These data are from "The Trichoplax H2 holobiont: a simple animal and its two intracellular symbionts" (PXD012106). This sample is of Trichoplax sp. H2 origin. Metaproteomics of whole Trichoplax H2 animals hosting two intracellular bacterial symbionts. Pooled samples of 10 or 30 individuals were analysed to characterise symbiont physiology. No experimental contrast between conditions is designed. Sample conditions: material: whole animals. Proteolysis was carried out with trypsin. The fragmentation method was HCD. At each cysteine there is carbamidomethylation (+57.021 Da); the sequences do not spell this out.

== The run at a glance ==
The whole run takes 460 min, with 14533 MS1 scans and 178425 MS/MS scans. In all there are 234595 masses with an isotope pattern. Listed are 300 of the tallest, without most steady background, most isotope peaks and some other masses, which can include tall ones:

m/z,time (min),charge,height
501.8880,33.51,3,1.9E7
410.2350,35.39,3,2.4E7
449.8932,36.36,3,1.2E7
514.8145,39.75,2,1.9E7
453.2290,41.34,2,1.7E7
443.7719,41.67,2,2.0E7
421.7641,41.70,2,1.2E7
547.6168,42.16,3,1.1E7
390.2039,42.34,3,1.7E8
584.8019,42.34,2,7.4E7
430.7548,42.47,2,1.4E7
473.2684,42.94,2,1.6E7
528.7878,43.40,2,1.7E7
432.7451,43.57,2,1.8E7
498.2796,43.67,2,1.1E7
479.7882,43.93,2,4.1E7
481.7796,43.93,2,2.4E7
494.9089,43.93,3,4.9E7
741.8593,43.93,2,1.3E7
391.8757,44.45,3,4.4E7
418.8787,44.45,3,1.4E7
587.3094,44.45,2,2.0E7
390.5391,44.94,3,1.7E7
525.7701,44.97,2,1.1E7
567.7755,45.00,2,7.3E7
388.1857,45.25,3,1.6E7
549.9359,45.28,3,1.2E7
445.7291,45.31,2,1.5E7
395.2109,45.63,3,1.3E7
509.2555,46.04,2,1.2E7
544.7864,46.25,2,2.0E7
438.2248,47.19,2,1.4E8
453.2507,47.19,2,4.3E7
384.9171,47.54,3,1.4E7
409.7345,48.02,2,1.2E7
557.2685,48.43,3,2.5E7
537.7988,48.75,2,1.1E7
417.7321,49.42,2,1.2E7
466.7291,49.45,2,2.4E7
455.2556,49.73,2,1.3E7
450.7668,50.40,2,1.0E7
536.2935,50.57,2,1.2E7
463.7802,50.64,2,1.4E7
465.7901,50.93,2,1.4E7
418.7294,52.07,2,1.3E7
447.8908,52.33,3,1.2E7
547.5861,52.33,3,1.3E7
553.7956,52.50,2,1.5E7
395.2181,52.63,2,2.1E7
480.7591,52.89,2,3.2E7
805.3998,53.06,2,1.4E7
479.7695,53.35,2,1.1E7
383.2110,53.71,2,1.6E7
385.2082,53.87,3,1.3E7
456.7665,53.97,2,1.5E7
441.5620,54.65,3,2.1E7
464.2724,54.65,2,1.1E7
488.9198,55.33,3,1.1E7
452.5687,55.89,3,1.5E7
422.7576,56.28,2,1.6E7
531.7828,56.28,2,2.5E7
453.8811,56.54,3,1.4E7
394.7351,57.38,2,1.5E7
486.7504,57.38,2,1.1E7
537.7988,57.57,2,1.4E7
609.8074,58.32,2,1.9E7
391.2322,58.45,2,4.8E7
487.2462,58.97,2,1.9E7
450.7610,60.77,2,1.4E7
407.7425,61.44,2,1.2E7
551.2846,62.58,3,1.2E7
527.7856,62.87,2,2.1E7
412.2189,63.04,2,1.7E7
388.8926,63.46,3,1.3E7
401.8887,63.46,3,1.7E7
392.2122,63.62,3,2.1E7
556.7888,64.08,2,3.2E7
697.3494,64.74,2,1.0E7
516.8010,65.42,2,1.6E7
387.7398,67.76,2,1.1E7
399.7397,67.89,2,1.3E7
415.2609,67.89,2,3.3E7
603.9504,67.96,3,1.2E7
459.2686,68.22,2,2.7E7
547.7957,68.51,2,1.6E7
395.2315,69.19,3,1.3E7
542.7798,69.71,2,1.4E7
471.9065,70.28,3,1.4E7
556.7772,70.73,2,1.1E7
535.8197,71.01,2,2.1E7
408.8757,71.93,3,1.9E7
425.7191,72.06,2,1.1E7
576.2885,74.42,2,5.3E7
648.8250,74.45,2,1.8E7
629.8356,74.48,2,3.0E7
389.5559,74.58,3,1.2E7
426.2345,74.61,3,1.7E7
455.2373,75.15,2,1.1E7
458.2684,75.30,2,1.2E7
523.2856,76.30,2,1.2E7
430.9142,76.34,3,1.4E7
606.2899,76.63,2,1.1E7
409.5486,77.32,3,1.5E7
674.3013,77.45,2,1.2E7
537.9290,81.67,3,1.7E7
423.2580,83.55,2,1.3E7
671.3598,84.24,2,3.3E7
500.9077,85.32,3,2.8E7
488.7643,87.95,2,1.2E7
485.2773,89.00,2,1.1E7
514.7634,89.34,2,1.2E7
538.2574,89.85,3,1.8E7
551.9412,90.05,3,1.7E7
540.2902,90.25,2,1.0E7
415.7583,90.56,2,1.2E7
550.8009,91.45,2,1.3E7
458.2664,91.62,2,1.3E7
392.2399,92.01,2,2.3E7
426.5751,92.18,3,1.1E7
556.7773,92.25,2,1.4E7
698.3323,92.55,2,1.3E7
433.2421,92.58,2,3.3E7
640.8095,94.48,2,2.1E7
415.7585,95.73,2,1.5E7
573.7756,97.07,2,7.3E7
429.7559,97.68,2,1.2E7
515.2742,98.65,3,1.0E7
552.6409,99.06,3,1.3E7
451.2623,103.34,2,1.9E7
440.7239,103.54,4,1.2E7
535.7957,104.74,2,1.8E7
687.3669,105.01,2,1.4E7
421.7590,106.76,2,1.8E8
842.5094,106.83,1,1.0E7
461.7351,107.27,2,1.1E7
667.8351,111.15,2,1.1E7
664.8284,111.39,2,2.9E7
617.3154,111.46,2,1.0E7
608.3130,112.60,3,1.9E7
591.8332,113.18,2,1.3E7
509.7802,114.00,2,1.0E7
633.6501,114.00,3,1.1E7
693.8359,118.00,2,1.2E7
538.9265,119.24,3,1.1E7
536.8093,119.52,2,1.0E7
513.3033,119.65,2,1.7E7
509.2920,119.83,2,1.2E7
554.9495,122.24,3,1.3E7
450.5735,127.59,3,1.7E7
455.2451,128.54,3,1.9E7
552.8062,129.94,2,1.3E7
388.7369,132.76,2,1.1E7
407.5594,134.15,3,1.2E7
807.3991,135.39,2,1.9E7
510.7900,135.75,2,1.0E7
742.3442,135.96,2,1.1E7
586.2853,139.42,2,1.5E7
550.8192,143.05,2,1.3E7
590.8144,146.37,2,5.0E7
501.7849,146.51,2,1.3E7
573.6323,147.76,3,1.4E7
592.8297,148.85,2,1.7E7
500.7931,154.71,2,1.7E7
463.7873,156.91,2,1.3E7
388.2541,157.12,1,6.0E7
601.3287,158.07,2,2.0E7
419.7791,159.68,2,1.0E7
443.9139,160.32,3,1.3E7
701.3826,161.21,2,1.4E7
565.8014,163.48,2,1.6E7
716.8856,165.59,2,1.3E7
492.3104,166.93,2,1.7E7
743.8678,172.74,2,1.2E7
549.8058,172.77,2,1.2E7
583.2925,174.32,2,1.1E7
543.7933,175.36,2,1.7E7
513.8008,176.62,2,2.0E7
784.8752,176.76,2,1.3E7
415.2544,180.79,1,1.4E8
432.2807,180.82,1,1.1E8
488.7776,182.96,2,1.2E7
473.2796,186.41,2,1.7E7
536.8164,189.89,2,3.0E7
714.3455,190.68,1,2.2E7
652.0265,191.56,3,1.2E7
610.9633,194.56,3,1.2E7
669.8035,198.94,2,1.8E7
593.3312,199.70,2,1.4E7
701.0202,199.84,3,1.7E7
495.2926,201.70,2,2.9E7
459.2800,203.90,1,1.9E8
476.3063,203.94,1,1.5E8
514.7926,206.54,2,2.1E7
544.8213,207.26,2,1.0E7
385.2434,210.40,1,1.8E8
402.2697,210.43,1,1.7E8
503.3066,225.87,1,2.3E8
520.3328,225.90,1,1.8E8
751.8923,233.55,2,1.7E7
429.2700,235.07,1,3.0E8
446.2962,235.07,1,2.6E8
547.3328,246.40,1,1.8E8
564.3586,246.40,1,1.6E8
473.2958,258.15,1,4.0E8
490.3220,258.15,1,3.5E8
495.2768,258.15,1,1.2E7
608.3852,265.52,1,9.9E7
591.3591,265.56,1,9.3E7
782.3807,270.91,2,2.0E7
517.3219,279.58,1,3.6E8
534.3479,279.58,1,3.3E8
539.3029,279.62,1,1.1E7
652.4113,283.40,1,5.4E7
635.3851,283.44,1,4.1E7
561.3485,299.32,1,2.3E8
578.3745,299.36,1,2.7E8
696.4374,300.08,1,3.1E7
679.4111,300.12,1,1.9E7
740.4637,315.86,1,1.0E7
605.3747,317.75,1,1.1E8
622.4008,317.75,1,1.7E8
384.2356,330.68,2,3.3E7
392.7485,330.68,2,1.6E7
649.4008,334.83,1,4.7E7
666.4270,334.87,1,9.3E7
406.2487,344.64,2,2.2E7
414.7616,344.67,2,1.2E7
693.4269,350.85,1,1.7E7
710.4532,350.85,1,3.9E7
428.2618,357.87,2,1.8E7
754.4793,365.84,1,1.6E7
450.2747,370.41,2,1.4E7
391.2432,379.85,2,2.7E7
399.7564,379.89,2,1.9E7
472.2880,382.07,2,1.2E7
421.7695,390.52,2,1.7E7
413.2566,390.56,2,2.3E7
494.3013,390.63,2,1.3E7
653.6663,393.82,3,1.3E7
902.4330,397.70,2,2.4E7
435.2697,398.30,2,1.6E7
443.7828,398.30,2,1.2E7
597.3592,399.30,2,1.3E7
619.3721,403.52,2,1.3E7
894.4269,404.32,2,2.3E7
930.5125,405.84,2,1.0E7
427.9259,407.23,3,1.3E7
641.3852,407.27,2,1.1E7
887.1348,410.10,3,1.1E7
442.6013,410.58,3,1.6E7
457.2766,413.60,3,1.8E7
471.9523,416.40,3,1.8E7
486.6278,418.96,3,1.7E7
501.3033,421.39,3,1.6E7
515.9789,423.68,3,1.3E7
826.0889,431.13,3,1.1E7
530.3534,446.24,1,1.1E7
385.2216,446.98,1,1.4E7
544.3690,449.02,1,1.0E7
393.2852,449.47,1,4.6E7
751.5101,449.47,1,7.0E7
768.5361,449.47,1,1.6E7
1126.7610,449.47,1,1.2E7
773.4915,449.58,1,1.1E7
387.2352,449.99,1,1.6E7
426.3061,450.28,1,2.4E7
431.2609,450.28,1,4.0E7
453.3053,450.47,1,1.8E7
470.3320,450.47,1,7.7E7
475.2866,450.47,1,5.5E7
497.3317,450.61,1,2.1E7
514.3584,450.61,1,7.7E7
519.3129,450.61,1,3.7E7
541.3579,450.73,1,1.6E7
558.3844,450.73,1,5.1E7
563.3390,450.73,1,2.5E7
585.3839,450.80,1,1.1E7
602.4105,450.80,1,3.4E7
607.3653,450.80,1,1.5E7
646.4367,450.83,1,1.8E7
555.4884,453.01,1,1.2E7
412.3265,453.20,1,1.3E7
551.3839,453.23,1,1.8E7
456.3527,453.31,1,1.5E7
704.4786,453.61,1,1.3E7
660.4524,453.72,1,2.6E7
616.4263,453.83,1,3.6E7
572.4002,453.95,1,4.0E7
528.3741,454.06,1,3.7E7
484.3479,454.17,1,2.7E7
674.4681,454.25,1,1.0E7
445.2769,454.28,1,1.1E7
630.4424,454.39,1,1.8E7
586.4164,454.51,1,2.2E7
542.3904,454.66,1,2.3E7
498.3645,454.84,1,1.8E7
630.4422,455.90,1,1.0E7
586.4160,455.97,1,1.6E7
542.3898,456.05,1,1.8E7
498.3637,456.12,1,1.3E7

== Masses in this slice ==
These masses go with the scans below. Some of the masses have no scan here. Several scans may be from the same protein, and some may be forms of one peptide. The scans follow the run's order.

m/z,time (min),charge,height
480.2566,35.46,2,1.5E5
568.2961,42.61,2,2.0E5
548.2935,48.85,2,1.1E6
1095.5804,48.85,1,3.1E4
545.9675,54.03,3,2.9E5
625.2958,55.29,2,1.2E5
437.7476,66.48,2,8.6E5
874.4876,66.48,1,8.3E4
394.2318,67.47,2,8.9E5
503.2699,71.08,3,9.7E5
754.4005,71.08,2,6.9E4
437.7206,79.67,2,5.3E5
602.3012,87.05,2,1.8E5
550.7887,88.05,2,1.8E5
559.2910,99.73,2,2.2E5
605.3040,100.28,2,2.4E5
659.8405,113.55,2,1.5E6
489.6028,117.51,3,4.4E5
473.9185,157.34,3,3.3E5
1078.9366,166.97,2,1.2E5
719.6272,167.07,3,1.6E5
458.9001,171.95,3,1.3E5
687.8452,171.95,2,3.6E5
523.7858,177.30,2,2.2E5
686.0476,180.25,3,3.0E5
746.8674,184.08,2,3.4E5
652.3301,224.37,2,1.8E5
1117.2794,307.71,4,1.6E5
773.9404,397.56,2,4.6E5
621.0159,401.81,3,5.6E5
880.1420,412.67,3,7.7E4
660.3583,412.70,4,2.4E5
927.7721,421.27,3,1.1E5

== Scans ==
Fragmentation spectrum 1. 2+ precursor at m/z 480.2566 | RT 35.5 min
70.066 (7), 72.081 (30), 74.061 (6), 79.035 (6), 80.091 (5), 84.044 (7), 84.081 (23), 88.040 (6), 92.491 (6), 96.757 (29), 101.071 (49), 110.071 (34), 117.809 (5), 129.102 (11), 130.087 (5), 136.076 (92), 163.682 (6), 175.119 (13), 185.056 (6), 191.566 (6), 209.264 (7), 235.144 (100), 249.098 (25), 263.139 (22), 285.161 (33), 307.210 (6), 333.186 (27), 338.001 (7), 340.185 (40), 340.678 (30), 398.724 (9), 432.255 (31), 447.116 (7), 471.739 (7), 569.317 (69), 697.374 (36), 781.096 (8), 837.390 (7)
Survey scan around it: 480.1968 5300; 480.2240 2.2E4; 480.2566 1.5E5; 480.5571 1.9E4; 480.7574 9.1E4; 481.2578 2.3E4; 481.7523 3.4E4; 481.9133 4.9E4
Best hit: YVQHVASR
Estimated probability: 99%
Assignments:
235.144 a_2
136.076 Y immonium
569.317 y_5
101.071 Q immonium
340.185 y_6-18(2+)
697.374 y_6
110.071 H immonium
285.161 y_5(2+)
432.255 y_4
72.081 V immonium
340.678 b_6-18(2+)
333.186 y_3
263.139 b_2
175.119 y_1
398.724 y_7(2+)
471.739 p-17(2+)
84.044 Q-17 immonium

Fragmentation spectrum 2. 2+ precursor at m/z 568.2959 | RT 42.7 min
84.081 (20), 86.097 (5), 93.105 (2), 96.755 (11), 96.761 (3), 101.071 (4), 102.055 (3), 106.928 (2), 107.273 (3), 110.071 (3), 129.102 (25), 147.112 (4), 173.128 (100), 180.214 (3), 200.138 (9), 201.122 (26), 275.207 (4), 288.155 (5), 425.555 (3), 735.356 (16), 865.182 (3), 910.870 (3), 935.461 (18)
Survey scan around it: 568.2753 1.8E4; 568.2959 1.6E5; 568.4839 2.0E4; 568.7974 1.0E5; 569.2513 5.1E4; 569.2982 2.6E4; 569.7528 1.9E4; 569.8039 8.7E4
Best hit: TVSLSEDEKK
Estimated probability: 99%
Assignments:
173.128 a_2
201.122 b_2
129.102 y_1-18
84.081 K-17 immonium
935.461 y_8
735.356 y_6
288.155 b_3
86.097 L/I immonium
275.207 y_2
147.112 y_1
102.055 E immonium

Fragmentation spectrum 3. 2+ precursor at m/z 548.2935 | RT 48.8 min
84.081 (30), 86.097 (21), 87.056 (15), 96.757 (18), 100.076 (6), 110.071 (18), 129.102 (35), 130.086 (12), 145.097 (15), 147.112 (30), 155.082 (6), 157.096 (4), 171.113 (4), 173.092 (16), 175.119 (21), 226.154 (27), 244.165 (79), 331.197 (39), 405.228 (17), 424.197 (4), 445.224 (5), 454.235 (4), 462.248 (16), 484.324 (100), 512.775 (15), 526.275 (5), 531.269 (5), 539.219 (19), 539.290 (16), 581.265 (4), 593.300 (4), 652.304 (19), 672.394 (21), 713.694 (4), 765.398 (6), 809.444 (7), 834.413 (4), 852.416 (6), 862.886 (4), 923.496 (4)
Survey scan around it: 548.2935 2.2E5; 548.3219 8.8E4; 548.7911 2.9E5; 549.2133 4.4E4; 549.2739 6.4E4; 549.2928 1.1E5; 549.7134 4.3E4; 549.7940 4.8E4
Best hit: ATNHDIISPK
Estimated probability: 99%
Assignments:
244.165 y_2
331.197 y_3
129.102 y_1-18
147.112 y_1
84.081 K-17 immonium
226.154 y_2-18
672.394 y_6
86.097 L/I immonium
539.219 b_5
652.304 b_6
110.071 H immonium
405.228 y_7(2+)
462.248 y_8(2+)
539.290 p-18(2+)
173.092 b_2
145.097 a_2
87.056 N immonium
512.775 y_9(2+)
130.086 y_1-17
809.444 y_7
765.398 b_7
852.416 b_8
155.082 b_2-18
834.413 b_8-18
424.197 b_4
923.496 y_8

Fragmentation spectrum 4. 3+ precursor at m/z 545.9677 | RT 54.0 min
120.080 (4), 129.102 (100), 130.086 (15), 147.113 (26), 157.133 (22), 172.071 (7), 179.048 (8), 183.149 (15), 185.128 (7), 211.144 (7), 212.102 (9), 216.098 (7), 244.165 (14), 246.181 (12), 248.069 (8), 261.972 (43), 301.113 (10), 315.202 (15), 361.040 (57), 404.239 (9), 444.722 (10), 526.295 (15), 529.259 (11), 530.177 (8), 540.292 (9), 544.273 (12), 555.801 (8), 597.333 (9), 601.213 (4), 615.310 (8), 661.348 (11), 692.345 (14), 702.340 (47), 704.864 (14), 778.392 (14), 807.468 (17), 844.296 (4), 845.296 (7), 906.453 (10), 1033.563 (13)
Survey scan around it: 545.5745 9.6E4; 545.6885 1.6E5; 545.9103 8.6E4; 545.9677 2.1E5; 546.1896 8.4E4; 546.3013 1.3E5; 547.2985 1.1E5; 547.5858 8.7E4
Best hit: KVSCKPEPLAPNPAK
Estimated probability: 99%
Assignments:
129.102 y_1-18
147.113 y_1
807.468 y_8
526.295 y_5
315.202 b_3
130.086 y_1-17
704.864 y_13(2+)
1033.563 y_10
661.348 b_12(2+)
404.239 y_8(2+)
597.333 y_6
540.292 p-17(3+)
555.801 b_10(2+)
211.144 b_2-17

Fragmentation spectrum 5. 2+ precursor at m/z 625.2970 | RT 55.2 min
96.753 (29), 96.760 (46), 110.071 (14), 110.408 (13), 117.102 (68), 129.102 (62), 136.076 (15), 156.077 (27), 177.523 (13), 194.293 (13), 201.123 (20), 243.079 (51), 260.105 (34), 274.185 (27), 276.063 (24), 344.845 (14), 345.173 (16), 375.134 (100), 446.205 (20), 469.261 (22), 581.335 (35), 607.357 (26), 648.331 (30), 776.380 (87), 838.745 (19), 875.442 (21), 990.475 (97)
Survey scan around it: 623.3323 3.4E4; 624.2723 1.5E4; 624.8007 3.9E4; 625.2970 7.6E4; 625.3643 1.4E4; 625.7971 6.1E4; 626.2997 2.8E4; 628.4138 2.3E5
Best hit: VCDVQSTGEVR
Estimated probability: 99%
Assignments:
375.134 b_3
990.475 y_9
776.380 y_7
260.105 b_2
648.331 y_6
274.185 y_2
276.063 internal CD
875.442 y_8

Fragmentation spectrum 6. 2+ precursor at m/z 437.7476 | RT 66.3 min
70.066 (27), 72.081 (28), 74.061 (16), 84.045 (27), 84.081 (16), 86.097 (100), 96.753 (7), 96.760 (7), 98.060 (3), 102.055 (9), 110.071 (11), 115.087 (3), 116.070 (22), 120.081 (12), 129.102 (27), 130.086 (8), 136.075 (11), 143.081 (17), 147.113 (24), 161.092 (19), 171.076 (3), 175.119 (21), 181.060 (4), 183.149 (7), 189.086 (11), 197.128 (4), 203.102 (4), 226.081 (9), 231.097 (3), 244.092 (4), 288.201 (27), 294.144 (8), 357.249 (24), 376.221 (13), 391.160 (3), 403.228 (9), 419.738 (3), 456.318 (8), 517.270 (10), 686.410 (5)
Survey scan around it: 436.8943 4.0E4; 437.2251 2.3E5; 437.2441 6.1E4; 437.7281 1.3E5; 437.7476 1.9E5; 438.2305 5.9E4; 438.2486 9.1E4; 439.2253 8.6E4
Best hit: STTEVPIK
Estimated probability: 98%
Assignments:
86.097 L/I immonium
72.081 V immonium
84.045 E-18 immonium
129.102 y_1-18
70.066 P immonium
357.249 y_3
147.113 y_1
161.092 a_2
84.081 K-17 immonium
74.061 T immonium
189.086 b_2
102.055 E immonium
456.318 y_4
130.086 y_1-17
686.410 y_6
197.128 internal VP
203.102 internal TT
231.097 internal TE
171.076 b_2-18

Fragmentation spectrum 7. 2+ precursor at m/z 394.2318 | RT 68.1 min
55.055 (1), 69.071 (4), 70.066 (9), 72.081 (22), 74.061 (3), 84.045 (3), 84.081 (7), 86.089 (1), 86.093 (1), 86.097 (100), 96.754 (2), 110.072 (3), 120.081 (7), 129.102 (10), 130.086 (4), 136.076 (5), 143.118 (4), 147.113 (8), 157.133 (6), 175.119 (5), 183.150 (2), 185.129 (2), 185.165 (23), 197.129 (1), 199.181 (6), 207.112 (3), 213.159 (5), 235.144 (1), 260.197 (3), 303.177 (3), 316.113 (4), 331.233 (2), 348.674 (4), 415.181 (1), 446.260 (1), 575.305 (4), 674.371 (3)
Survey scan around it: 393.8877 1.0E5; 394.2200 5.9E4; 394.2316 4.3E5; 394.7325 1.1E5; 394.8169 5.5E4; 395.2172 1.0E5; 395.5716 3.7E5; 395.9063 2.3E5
Best hit: IVEDAIK
Estimated probability: 95%
Assignments:
86.097 L/I immonium
185.165 a_2
72.081 V immonium
129.102 y_1-18
147.113 y_1
84.081 K-17 immonium
157.133 internal AI-28
213.159 b_2
575.305 y_5
316.113 internal EDA
130.086 y_1-17
84.045 E-18 immonium
260.197 y_2
674.371 y_6
331.233 y_3
185.129 internal AI
415.181 internal VEDA
446.260 y_4

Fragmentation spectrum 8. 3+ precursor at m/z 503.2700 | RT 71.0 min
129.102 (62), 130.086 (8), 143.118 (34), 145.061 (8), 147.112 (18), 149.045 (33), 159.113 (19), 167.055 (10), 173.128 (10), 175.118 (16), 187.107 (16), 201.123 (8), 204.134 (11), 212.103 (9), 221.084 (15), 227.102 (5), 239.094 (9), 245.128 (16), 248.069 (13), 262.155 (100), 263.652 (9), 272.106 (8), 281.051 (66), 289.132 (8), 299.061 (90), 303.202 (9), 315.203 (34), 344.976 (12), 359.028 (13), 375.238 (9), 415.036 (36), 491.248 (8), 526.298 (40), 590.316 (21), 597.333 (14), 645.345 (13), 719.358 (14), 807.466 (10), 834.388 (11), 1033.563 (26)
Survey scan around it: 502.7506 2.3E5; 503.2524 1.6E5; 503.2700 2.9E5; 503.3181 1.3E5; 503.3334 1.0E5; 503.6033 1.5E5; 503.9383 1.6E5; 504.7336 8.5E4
Relative to scan 4, this peptide measures about 128.09 Da lighter. Shared peaks include that scan's y_1, y_5, y_6, y_8 and y_10. Moved by the same mass: that scan's b_3 to 187.107 (b_2 here).
Best hit: VSCKPEPLAPNPAK
Estimated probability: 99%
Assignments:
129.102 y_1-18
526.298 y_5
315.203 y_3
1033.563 y_10
159.113 a_2
147.112 y_1
187.107 b_2
597.333 y_6
807.466 y_8
263.652 y_5(2+)
130.086 y_1-17
201.123 y_2-17

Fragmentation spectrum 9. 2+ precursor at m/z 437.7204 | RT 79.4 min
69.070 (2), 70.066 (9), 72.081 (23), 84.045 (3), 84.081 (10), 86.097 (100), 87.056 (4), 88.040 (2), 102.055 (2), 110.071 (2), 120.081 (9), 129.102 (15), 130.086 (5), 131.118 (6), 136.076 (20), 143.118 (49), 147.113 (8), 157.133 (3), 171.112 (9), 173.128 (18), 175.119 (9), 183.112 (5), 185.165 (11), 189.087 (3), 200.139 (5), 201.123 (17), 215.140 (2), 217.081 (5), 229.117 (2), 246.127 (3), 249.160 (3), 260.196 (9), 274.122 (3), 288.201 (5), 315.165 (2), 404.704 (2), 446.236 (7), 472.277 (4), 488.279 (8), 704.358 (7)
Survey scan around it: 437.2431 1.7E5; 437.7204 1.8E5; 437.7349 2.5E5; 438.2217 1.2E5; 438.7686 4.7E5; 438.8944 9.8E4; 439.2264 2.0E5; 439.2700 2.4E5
Best hit: ICEPDLK
Estimated probability: 90%
Assignments:
86.097 L/I immonium
129.102 y_1-18
84.081 K-17 immonium
70.066 P immonium
260.196 y_2
147.113 y_1
130.086 y_1-17
472.277 y_4
274.122 b_2
246.127 a_2
84.045 E-18 immonium
102.055 E immonium
88.040 D immonium

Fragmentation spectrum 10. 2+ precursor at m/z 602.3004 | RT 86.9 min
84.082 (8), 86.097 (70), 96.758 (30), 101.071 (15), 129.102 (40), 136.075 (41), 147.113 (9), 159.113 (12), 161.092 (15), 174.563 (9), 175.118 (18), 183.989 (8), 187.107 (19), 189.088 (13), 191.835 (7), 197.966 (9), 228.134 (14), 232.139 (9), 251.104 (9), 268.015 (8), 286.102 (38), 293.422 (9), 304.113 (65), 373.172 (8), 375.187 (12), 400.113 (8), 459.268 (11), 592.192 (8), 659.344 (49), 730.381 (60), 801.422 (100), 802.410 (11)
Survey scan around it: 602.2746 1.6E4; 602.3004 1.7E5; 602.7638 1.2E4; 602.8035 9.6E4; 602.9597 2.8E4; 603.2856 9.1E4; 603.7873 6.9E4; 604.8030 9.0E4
Best hit: TSDVAAAENIGR
Estimated probability: 99%
Assignments:
801.422 y_8
86.097 L/I immonium
304.113 b_3
730.381 y_7
659.344 y_6
286.102 b_3-18
175.118 y_1
161.092 a_2
228.134 internal NI
189.088 b_2
459.268 y_4
232.139 y_2
373.172 internal SDVA

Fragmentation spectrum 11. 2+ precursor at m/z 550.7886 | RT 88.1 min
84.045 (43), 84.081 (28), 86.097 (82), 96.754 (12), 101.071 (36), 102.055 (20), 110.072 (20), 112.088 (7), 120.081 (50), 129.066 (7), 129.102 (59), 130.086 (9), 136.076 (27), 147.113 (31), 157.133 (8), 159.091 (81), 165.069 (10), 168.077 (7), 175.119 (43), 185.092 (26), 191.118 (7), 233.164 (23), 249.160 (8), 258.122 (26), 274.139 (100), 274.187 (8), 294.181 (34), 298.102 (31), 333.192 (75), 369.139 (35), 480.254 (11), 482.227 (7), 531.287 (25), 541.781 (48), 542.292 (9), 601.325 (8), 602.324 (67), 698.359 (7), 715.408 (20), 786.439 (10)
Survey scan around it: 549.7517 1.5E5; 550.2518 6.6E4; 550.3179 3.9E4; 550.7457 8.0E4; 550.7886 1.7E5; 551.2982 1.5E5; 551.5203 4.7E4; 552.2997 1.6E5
Best hit: QGEALALNER
Estimated probability: 99%
Assignments:
86.097 L/I immonium
602.324 y_5
541.781 p-18(2+)
84.045 E-18 immonium
175.119 y_1
101.071 a_1
369.139 b_4-17
298.102 b_3-17
531.287 y_4
715.408 y_6
102.055 E immonium
786.439 y_7
482.227 b_5-17
168.077 b_2-18
112.088 R-17 immonium

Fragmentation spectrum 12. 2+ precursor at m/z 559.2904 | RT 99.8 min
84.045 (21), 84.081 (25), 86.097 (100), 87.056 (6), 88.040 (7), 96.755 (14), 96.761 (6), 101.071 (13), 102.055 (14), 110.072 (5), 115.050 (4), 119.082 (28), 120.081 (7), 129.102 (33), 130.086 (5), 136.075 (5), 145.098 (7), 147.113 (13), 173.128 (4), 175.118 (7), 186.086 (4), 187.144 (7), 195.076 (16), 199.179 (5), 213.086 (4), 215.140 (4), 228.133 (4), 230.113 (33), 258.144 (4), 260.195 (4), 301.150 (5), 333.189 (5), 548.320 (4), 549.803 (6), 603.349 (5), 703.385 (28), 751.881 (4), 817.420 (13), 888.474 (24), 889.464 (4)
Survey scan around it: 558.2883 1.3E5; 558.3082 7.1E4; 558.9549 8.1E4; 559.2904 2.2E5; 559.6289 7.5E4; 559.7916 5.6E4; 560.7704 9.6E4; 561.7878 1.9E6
Best hit: TQANPNLGFR
Estimated probability: 90%
Assignments:
86.097 L/I immonium
230.113 b_2
703.385 y_6
888.474 y_8
84.045 Q-17 immonium
101.071 Q immonium
817.420 y_7
175.118 y_1
120.081 F immonium
87.056 N immonium
301.150 b_3
228.133 internal NL
186.086 internal AN
213.086 b_2-17

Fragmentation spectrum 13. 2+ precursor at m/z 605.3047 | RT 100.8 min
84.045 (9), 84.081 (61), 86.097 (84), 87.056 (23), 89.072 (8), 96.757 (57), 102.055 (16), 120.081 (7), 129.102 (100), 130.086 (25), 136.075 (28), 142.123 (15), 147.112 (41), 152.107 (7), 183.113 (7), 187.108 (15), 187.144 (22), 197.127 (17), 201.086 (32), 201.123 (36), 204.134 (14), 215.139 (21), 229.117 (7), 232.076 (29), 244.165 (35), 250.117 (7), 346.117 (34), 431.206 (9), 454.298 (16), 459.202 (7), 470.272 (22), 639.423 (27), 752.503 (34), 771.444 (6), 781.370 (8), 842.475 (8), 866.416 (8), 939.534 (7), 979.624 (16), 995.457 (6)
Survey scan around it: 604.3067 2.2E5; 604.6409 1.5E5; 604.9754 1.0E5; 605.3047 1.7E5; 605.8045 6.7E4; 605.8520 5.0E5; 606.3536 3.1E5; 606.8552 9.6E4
Best hit: LTEADQELYK
Estimated probability: 60%
Assignments:
129.102 y_1-18
86.097 L/I immonium
84.081 K-17 immonium
147.112 y_1
136.075 Y immonium
130.086 y_1-17
187.144 a_2
215.139 b_2
197.127 b_2-18
102.055 E immonium
84.045 E-18 immonium
866.416 y_7
995.457 y_8
Likely interfering peptide: ACNILGKPLPK (2+, m/z 605.85): b_2 232.076, y_2 244.165, b_3 346.117, b_4 459.202, y_6 639.423, y_7 752.503, y_9 979.624

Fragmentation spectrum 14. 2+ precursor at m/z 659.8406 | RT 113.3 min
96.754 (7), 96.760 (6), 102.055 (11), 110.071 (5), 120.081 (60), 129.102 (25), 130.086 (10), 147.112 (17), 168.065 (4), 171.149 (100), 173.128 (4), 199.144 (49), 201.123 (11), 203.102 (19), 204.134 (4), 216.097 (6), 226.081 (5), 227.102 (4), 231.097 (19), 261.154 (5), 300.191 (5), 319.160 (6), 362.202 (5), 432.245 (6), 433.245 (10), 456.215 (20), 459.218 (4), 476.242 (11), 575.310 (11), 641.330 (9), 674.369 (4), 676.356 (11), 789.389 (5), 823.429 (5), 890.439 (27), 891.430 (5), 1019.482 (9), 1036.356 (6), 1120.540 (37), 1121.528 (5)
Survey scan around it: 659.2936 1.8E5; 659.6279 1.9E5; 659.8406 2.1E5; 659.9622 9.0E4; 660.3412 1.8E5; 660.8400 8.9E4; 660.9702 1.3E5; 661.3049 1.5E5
Best hit: VVTETDDAELVK
Estimated probability: 99%
Assignments:
171.149 a_2
199.144 b_2
1120.540 y_10
890.439 y_8
129.102 y_1-18
203.102 internal TE-28
231.097 internal TE
147.112 y_1
201.123 internal VT
102.055 E immonium
130.086 y_1-17
1019.482 y_9
789.389 y_7
300.191 b_3
173.128 internal VT-28
674.369 y_6
Likely interfering peptide: ENDENHEADVFTVNTNK (3+, m/z 659.29): y_2 261.154, y_3 362.202, y_4 476.242, y_5 575.310, y_6 676.356, y_7 823.429

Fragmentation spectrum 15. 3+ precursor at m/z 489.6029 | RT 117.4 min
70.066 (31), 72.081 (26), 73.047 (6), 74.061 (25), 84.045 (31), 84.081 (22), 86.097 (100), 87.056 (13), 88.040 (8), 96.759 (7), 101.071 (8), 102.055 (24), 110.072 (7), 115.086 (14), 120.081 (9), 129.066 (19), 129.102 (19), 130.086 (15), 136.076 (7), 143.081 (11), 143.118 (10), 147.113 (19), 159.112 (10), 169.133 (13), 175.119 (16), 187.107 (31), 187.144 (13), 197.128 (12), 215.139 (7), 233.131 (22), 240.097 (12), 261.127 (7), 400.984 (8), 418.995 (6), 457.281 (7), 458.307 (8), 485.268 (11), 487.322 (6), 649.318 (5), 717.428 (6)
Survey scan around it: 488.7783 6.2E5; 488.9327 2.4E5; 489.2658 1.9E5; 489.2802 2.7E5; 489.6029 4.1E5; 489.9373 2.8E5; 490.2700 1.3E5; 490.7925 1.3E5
Best hit: no reliable match

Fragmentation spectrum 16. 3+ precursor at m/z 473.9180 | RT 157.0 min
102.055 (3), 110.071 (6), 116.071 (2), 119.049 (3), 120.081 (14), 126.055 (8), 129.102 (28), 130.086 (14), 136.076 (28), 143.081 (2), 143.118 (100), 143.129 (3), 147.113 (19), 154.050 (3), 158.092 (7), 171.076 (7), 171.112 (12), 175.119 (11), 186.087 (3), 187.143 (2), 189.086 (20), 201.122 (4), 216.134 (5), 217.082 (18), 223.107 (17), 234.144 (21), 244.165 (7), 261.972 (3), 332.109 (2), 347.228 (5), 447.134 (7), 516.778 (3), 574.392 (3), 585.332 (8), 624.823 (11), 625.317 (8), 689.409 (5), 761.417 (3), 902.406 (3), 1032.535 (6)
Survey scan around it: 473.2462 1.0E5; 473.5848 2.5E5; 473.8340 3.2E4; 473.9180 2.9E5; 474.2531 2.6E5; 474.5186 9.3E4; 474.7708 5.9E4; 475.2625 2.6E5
Best hit: GISEDDIDKVISK via the M+1 peak
Estimated probability: 99%
Assignments:
143.118 a_2
129.102 y_1-18
234.144 y_2
189.086 internal SE-28
147.113 y_1
217.082 internal SE
130.086 y_1-17
171.112 b_2
624.823 y_11(2+)
447.134 internal SEDD
347.228 y_3
216.134 y_2-18
201.122 internal IS
574.392 y_5
102.055 E immonium
516.778 y_9(2+)
332.109 internal SED

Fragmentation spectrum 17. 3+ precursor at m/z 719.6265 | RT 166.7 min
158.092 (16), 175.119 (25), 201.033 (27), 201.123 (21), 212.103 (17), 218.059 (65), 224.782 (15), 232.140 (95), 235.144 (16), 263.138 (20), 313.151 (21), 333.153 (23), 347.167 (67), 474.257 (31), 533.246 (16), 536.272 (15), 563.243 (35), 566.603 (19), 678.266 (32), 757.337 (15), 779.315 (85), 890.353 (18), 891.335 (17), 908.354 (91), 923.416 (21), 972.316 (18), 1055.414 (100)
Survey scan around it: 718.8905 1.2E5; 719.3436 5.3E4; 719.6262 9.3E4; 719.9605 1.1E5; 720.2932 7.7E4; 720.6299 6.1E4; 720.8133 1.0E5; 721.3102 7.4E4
Best hit: GCEESPNTNLFETDTDDGR
Estimated probability: 99%
Assignments:
1055.414 y_9
232.140 y_2
908.354 y_8
779.315 y_7
347.167 y_3
218.059 b_2
563.243 y_5
678.266 y_6
175.119 y_1
313.151 internal PNT
890.353 y_8-18
891.335 y_8-17
212.103 internal PN
158.092 y_1-17

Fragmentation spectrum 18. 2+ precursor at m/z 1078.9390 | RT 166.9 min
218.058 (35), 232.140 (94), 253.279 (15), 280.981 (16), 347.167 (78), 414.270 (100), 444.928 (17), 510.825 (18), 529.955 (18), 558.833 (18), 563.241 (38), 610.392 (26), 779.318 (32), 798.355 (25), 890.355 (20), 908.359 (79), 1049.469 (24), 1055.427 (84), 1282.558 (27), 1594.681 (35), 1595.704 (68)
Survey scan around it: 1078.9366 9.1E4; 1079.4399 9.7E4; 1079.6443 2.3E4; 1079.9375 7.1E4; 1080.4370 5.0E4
Same neutral mass as scan 17, in a different charge state and at about the same time. Shared peaks include that scan's b_2, y_2, y_3, y_5, y_7, y_8 and y_9.
Best hit: GCEESPNTNLFETDTDDGR
Estimated probability: 99%
Assignments:
232.140 y_2
1055.427 y_9
908.359 y_8
347.167 y_3
563.241 y_5
1594.681 y_14
218.058 b_2
779.318 y_7
1282.558 y_11
890.355 y_8-18

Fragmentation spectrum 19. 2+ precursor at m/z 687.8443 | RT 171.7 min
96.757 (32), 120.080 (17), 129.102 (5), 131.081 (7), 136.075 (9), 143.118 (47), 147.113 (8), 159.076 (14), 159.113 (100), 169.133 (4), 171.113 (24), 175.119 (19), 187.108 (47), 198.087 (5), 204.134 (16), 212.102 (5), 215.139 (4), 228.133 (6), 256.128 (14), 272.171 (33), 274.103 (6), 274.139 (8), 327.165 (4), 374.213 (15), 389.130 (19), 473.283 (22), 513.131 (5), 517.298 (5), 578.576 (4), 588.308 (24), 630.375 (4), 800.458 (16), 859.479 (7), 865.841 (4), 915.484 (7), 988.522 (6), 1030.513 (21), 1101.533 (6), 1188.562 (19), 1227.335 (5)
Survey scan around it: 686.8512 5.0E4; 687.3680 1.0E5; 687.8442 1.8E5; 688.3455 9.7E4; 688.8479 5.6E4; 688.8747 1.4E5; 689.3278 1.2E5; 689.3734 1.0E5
Best hit: SVSADDIVDVAQR
Estimated probability: 99%
Assignments:
159.113 a_2
187.108 b_2
143.118 internal VA-28
171.113 internal VA
588.308 y_5
473.283 y_4
1030.513 y_9
175.119 y_1
389.130 internal SADD
800.458 y_7
374.213 y_3
159.076 internal SA
256.128 b_3-18
274.139 b_3
131.081 internal SA-28
915.484 y_8
274.103 internal SAD
1101.533 y_10
327.165 b_4-18

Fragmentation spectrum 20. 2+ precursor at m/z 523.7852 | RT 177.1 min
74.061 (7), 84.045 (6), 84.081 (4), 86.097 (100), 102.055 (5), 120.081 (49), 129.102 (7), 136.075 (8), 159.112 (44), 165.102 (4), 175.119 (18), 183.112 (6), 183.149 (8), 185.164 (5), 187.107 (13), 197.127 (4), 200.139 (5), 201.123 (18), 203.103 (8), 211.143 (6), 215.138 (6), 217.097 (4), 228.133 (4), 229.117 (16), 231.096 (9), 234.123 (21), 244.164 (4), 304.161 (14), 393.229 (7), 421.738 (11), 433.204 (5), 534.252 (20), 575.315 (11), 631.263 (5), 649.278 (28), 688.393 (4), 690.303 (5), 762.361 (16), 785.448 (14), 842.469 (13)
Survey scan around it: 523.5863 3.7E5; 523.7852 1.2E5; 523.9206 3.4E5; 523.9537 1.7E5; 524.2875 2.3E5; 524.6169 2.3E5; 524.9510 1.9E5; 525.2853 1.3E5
Best hit: NFPLVVSDR
Estimated probability: 98%
Assignments:
86.097 L/I immonium
120.081 F immonium
234.123 a_2
175.119 y_1
785.448 y_7
575.315 y_5
183.149 internal PL-28
393.229 y_7(2+)
211.143 internal PL
688.393 y_6
Likely interfering peptide: SVTESGFVLDTEER (3+, m/z 523.59): b_2 187.107, y_2 304.161, y_3 433.204, y_4 534.252, y_5 649.278, y_6 762.361

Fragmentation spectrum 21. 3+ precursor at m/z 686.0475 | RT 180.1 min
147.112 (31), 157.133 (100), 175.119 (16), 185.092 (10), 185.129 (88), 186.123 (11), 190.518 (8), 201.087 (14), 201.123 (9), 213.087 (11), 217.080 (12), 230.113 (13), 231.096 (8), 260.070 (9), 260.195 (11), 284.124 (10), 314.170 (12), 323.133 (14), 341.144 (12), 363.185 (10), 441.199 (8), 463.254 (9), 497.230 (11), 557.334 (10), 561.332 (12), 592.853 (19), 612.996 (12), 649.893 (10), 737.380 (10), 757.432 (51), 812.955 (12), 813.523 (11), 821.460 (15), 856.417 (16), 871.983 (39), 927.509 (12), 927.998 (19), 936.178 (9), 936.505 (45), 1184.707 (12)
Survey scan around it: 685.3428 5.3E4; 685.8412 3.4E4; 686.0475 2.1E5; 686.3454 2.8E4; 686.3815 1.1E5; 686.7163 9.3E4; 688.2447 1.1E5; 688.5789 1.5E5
Best hit: LAETQTDLASNVKPQSLIK
Estimated probability: 99%
Assignments:
157.133 a_2
185.129 b_2
757.432 y_14(2+)
936.505 y_17(2+)
871.983 y_16(2+)
147.112 y_1
592.853 y_11(2+)
927.998 y_17-17(2+)
821.460 y_15(2+)
201.087 internal AE
230.113 internal TQ
812.955 y_15-17(2+)
217.080 internal TD
314.170 b_3
1184.707 y_11
213.087 internal ET-18
813.523 y_7
260.195 y_2
557.334 y_10(2+)
201.123 internal SL
231.096 internal ET

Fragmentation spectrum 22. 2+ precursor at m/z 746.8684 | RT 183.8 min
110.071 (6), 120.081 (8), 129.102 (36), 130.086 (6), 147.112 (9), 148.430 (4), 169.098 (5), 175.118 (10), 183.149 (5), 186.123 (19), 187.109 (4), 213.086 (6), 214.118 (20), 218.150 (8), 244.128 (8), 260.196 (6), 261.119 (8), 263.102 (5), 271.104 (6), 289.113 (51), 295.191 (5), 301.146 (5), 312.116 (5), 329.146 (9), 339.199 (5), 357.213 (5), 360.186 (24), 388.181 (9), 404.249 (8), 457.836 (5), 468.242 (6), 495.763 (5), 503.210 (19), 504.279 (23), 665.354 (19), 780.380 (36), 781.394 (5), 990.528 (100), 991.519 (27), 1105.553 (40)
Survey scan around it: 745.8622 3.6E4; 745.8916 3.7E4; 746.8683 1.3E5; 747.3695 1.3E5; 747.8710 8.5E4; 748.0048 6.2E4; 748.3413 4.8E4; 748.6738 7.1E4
Best hit: unidentified

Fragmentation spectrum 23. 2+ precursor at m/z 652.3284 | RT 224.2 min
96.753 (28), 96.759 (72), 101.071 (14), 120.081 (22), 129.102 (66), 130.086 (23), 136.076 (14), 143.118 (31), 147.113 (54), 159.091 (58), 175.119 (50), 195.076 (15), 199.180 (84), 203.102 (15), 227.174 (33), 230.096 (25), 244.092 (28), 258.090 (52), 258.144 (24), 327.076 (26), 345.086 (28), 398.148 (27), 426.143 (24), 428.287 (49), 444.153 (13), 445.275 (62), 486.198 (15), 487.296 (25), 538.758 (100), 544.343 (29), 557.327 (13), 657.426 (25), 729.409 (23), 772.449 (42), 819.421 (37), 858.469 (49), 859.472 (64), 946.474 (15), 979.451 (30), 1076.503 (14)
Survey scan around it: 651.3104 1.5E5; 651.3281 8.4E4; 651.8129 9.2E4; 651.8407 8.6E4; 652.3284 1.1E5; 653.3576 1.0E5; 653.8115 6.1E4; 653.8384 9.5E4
Best hit: ETDWDLVGLQK
Estimated probability: 99%
Assignments:
129.102 y_1-18
445.275 y_4
159.091 W immonium
147.113 y_1
772.449 y_7
544.343 y_5
657.426 y_6
258.144 y_2-17
130.086 y_1-17
203.102 a_2
101.071 Q immonium
Likely interfering peptide: IIPCFDEPALK (2+, m/z 651.84): b_2 227.174, y_4 428.287, y_5 557.327, y_7 819.421, y_8 979.451, y_9 1076.503

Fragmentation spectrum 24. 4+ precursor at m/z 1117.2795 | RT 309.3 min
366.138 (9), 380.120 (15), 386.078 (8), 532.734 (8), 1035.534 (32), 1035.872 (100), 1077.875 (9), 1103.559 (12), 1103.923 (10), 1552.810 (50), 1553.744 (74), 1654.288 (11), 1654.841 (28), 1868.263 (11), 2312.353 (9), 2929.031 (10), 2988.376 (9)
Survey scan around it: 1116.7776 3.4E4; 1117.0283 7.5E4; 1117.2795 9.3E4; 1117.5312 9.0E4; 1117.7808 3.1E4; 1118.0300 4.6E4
Best hit: not identified

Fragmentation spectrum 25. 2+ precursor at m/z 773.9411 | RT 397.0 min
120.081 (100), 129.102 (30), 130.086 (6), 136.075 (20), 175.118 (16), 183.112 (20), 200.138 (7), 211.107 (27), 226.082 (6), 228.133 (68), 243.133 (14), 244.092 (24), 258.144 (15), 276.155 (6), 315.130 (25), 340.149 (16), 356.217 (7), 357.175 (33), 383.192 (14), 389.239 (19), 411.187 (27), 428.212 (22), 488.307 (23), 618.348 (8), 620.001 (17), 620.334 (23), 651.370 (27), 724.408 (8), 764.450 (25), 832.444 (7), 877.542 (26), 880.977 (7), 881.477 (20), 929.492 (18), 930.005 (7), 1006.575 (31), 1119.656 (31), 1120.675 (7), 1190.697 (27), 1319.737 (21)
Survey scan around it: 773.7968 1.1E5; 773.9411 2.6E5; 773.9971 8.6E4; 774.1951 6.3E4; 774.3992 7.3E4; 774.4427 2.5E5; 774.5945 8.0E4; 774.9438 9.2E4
Best hit: LNEALEILYVIEK
Estimated probability: 99%
Assignments:
228.133 b_2
357.175 b_3
1006.575 y_8
1119.656 y_9
129.102 y_1-18
411.187 b_4-17
1190.697 y_10
651.370 y_5
211.107 b_2-17
877.542 y_7
764.450 y_6
315.130 internal NEA
244.092 internal NE
488.307 y_4
428.212 b_4
1319.737 y_11
136.075 Y immonium
389.239 y_3
340.149 b_3-17
258.144 y_2-18
243.133 internal LE
356.217 internal LEI
200.138 a_2
130.086 y_1-17
276.155 y_2
226.082 internal NE-18

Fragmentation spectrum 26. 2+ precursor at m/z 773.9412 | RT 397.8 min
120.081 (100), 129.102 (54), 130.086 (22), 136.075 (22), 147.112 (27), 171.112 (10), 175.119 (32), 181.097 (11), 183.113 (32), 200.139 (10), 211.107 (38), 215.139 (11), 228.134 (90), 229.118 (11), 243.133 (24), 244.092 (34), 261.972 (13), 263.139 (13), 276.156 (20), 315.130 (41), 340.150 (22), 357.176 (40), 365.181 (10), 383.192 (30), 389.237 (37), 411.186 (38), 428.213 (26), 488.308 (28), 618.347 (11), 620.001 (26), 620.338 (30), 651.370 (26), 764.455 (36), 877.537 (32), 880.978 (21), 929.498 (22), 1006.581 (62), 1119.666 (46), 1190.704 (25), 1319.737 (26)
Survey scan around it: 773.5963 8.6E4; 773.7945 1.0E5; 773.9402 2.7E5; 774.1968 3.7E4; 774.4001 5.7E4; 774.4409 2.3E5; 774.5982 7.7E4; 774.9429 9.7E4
Same precursor as scan 25. Recurring here: scan 25's y_4, y_5, y_6, y_7, y_8, y_9, y_10 and y_11.
Best hit: LNEALEILYVIEK
Estimated probability: 99%
Assignments:
228.134 b_2
1006.581 y_8
129.102 y_1-18
1119.666 y_9
315.130 internal NEA
357.176 b_3
211.107 b_2-17
411.186 b_4-17
389.237 y_3
764.455 y_6
244.092 internal NE
877.537 y_7
488.308 y_4
147.112 y_1
1319.737 y_11
651.370 y_5
428.213 b_4
1190.704 y_10
243.133 internal LE
136.075 Y immonium
130.086 y_1-17
340.150 b_3-17
276.156 y_2
263.139 internal YV
215.139 internal LE-28
200.139 a_2

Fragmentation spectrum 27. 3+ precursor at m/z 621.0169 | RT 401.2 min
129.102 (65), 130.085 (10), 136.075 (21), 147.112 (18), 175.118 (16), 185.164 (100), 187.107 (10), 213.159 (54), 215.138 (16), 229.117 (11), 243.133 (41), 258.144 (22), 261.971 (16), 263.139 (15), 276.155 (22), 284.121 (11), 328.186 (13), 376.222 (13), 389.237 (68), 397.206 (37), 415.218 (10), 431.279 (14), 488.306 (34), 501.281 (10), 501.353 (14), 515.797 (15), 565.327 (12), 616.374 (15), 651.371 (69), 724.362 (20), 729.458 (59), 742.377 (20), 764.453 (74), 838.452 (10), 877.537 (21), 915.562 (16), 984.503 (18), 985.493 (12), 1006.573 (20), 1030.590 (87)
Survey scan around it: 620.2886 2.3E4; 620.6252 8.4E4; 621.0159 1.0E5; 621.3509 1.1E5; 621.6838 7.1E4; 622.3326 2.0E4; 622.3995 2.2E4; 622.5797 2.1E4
Compared with scan 26, this peptide measures about 314.16 Da heavier. Shared peaks include that scan's y_1, y_2, y_3, y_4, y_5, y_6, y_7 and y_8. Moved by the same mass: scan 26's b_4 to 742.377 (b_7 here).
Best hit: EGKLNEALEILYVIEK
Estimated probability: 99%
Assignments:
185.164 internal VI-28
764.453 y_6
651.371 y_5
389.237 y_3
129.102 y_1-18
213.159 internal VI
243.133 internal LE
488.306 y_4
276.155 y_2
258.144 y_2-18
136.075 Y immonium
877.537 y_7
1006.573 y_8
724.362 b_7-18
742.377 b_7
147.112 y_1
984.503 b_9
215.138 internal LE-28
263.139 b_5-17(2+)
376.222 internal LYV
130.085 y_1-17

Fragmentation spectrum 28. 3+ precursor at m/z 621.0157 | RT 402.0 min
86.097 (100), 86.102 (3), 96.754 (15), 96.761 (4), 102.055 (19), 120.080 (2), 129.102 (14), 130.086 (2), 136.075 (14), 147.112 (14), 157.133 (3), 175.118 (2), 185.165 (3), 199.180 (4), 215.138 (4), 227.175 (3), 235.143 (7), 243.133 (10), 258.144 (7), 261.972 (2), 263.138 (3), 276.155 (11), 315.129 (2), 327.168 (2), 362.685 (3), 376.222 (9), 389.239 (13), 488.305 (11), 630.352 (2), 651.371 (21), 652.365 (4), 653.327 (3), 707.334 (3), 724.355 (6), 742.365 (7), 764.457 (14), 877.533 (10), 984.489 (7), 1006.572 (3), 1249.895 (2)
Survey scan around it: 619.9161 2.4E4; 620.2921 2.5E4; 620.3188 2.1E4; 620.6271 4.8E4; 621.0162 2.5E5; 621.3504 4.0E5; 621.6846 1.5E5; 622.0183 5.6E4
The same precursor as scan 27. The peaks in common include that scan's y_1, y_2, y_3, y_4, y_5, y_6, y_7 and y_8.
Best hit: EGKLNEALEILYVIEK
Estimated probability: 99%
Assignments:
86.097 L/I immonium
651.371 y_5
102.055 a_1
147.112 y_1
764.457 y_6
129.102 y_1-18
136.075 Y immonium
389.239 y_3
276.155 y_2
488.305 y_4
877.533 y_7
243.133 internal LE
376.222 internal LYV
258.144 y_2-18
742.365 b_7
984.489 b_9
724.355 b_7-18
215.138 internal LE-28
199.180 internal IL-28
653.327 b_6-18
1006.572 y_8
362.685 b_7-18(2+)
227.175 internal IL
263.138 b_5-17(2+)
130.086 y_1-17
327.168 b_6-18(2+)
315.129 internal NEA

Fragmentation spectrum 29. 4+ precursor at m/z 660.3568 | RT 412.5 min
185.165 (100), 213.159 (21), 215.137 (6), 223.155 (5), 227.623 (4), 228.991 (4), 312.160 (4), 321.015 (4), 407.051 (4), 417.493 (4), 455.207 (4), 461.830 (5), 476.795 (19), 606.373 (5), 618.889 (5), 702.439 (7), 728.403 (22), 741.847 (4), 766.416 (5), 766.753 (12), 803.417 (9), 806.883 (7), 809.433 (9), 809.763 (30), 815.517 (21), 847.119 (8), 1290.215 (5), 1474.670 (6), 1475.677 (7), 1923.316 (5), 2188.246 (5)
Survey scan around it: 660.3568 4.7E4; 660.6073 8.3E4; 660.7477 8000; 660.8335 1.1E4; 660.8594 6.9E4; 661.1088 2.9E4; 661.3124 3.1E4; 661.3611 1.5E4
Best hit: VIEDGFDQDRIDAVLHLIELSLK
Estimated probability: 90%
Assignments:
185.165 a_2
815.517 y_7
213.159 b_2
476.795 y_8(2+)
766.753 y_20(3+) 13C
809.433 y_21(3+)
847.119 y_22(3+)
702.439 y_6
1475.677 b_13 13C
1474.670 b_13
766.416 y_20(3+)

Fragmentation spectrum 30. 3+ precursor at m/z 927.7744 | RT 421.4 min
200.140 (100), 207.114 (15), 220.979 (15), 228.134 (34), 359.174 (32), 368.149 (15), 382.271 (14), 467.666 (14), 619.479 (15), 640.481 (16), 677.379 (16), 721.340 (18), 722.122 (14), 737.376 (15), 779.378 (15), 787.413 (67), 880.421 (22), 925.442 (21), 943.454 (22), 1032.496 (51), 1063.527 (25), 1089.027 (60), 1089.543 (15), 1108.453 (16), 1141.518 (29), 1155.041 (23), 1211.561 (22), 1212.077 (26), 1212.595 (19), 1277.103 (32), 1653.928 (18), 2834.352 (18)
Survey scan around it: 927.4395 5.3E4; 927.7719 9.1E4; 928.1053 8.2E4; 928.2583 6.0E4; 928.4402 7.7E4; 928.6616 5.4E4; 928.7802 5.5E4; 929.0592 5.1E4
Best hit: NLMNMLSIWEDIFTEPGLDDRDR via the M+1 peak
Estimated probability: 60%
Assignments:
200.140 a_2
1089.027 y_18(2+)
1032.496 y_17(2+)
228.134 b_2
1277.103 y_21(2+)
359.174 b_3
943.454 y_8
1211.561 y_20(2+)
925.442 y_8-18

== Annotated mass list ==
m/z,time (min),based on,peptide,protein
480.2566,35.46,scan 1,YVQHVASR,ENTH domain-containing protein (B3RYD3)
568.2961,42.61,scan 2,TVSLSEDEKK,"Presequence protease, mitochondrial (B3RYN5)"
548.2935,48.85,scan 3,ATNHDIISPK,ENTH domain-containing protein (B3RYD3)
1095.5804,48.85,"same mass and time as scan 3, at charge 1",ATNHDIISPK,ENTH domain-containing protein (B3RYD3)
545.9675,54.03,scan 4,KVSCKPEPLAPNPAK,"Presequence protease, mitochondrial (B3RYN5)"
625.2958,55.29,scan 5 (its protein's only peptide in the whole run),VCDVQSTGEVR,Protein KASH5 EF-hand-like domain-containing protein (B3SBZ9) (rests on one peptide)
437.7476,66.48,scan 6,STTEVPIK,Eukaryotic translation initiation factor 2 subunit 1 (B3S196)
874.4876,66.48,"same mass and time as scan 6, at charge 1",STTEVPIK,Eukaryotic translation initiation factor 2 subunit 1 (B3S196)
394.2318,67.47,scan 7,IVEDAIK,Eukaryotic translation initiation factor 2 subunit 1 (B3S196)
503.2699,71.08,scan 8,VSCKPEPLAPNPAK,"Presequence protease, mitochondrial (B3RYN5)"
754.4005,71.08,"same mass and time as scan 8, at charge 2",VSCKPEPLAPNPAK,"Presequence protease, mitochondrial (B3RYN5)"
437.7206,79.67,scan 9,ICEPDLK,PCI domain-containing protein (B3RNB0)
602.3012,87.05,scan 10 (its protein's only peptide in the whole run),TSDVAAAENIGR,Large ribosomal subunit protein uL18m (B3S4D0) (rests on one peptide)
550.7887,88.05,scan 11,QGEALALNER,G protein-coupled receptor kinase (B3S4A3)
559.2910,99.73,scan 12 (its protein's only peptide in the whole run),TQANPNLGFR,Dual specificity protein phosphatase 15 (B3S7F8) (rests on one peptide)
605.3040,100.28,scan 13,LTEADQELYK (uncertain),"G protein-coupled receptor kinase (B3S4A3), if the peptide is right"
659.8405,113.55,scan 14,VVTETDDAELVK,Eukaryotic translation initiation factor 2 subunit 1 (B3S196)
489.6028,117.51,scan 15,unlabelled,-
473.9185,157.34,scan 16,GISEDDIDKVISK via the M+1 peak,"Presequence protease, mitochondrial (B3RYN5)"
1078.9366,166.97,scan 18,GCEESPNTNLFETDTDDGR,PCI domain-containing protein (B3RNB0)
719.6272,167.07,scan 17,GCEESPNTNLFETDTDDGR,PCI domain-containing protein (B3RNB0)
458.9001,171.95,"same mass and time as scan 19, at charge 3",SVSADDIVDVAQR,"Presequence protease, mitochondrial (B3RYN5)"
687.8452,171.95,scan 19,SVSADDIVDVAQR,"Presequence protease, mitochondrial (B3RYN5)"
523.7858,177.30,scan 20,NFPLVVSDR,G protein-coupled receptor kinase (B3S4A3)
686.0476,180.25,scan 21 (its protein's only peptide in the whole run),LAETQTDLASNVKPQSLIK,Uncharacterized protein (B3RNA2) (rests on one peptide)
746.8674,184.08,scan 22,unlabelled,-
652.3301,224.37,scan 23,ETDWDLVGLQK,G protein-coupled receptor kinase (B3S4A3)
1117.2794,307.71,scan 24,unlabelled,-
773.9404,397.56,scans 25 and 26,LNEALEILYVIEK,PCI domain-containing protein (B3RNB0)
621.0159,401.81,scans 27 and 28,EGKLNEALEILYVIEK,PCI domain-containing protein (B3RNB0)
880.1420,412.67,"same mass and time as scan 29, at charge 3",VIEDGFDQDRIDAVLHLIELSLK,"Presequence protease, mitochondrial (B3RYN5)"
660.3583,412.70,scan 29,VIEDGFDQDRIDAVLHLIELSLK,"Presequence protease, mitochondrial (B3RYN5)"
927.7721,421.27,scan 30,NLMNMLSIWEDIFTEPGLDDRDR via the M+1 peak (uncertain),"Presequence protease, mitochondrial (B3RYN5), if the peptide is right"

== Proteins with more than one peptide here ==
- Scans 1 and 3: 2 peptides of ENTH domain-containing protein (TRIADDRAFT_25611, B3RYD3, Trichoplax adhaerens). These scans cover residues 26-35 and 90-97 of its 308 residues.
- Scans 2, 4, 8, 16, 19 and 29: 6 peptides of Presequence protease, mitochondrial (TRIADDRAFT_25744, B3RYN5, Trichoplax adhaerens). These scans cover residues 271-285, 356-368, 376-398, 489-498 and 890-902 of its 935 residues. Scan 30 may belong here too.
- Scans 6, 7 and 14: 3 peptides of Eukaryotic translation initiation factor 2 subunit 1 (TRIADDRAFT_27982, B3S196, Trichoplax adhaerens). These scans cover residues 217-224, 248-254 and 275-286 of its 307 residues.
- Scans 9, 17, 18, 25, 26, 27 and 28: 4 peptides of PCI domain-containing protein (TRIADDRAFT_35460, B3RNB0, Trichoplax adhaerens). These scans cover residues 23-38, 317-335 and 405-411 of its 450 residues.
- Scans 11, 20 and 23: 3 peptides of G protein-coupled receptor kinase (TRIADDRAFT_59012, B3S4A3, Trichoplax adhaerens). These scans cover residues 231-240, 452-462 and 505-513 of its 653 residues. Scan 13 may belong here too.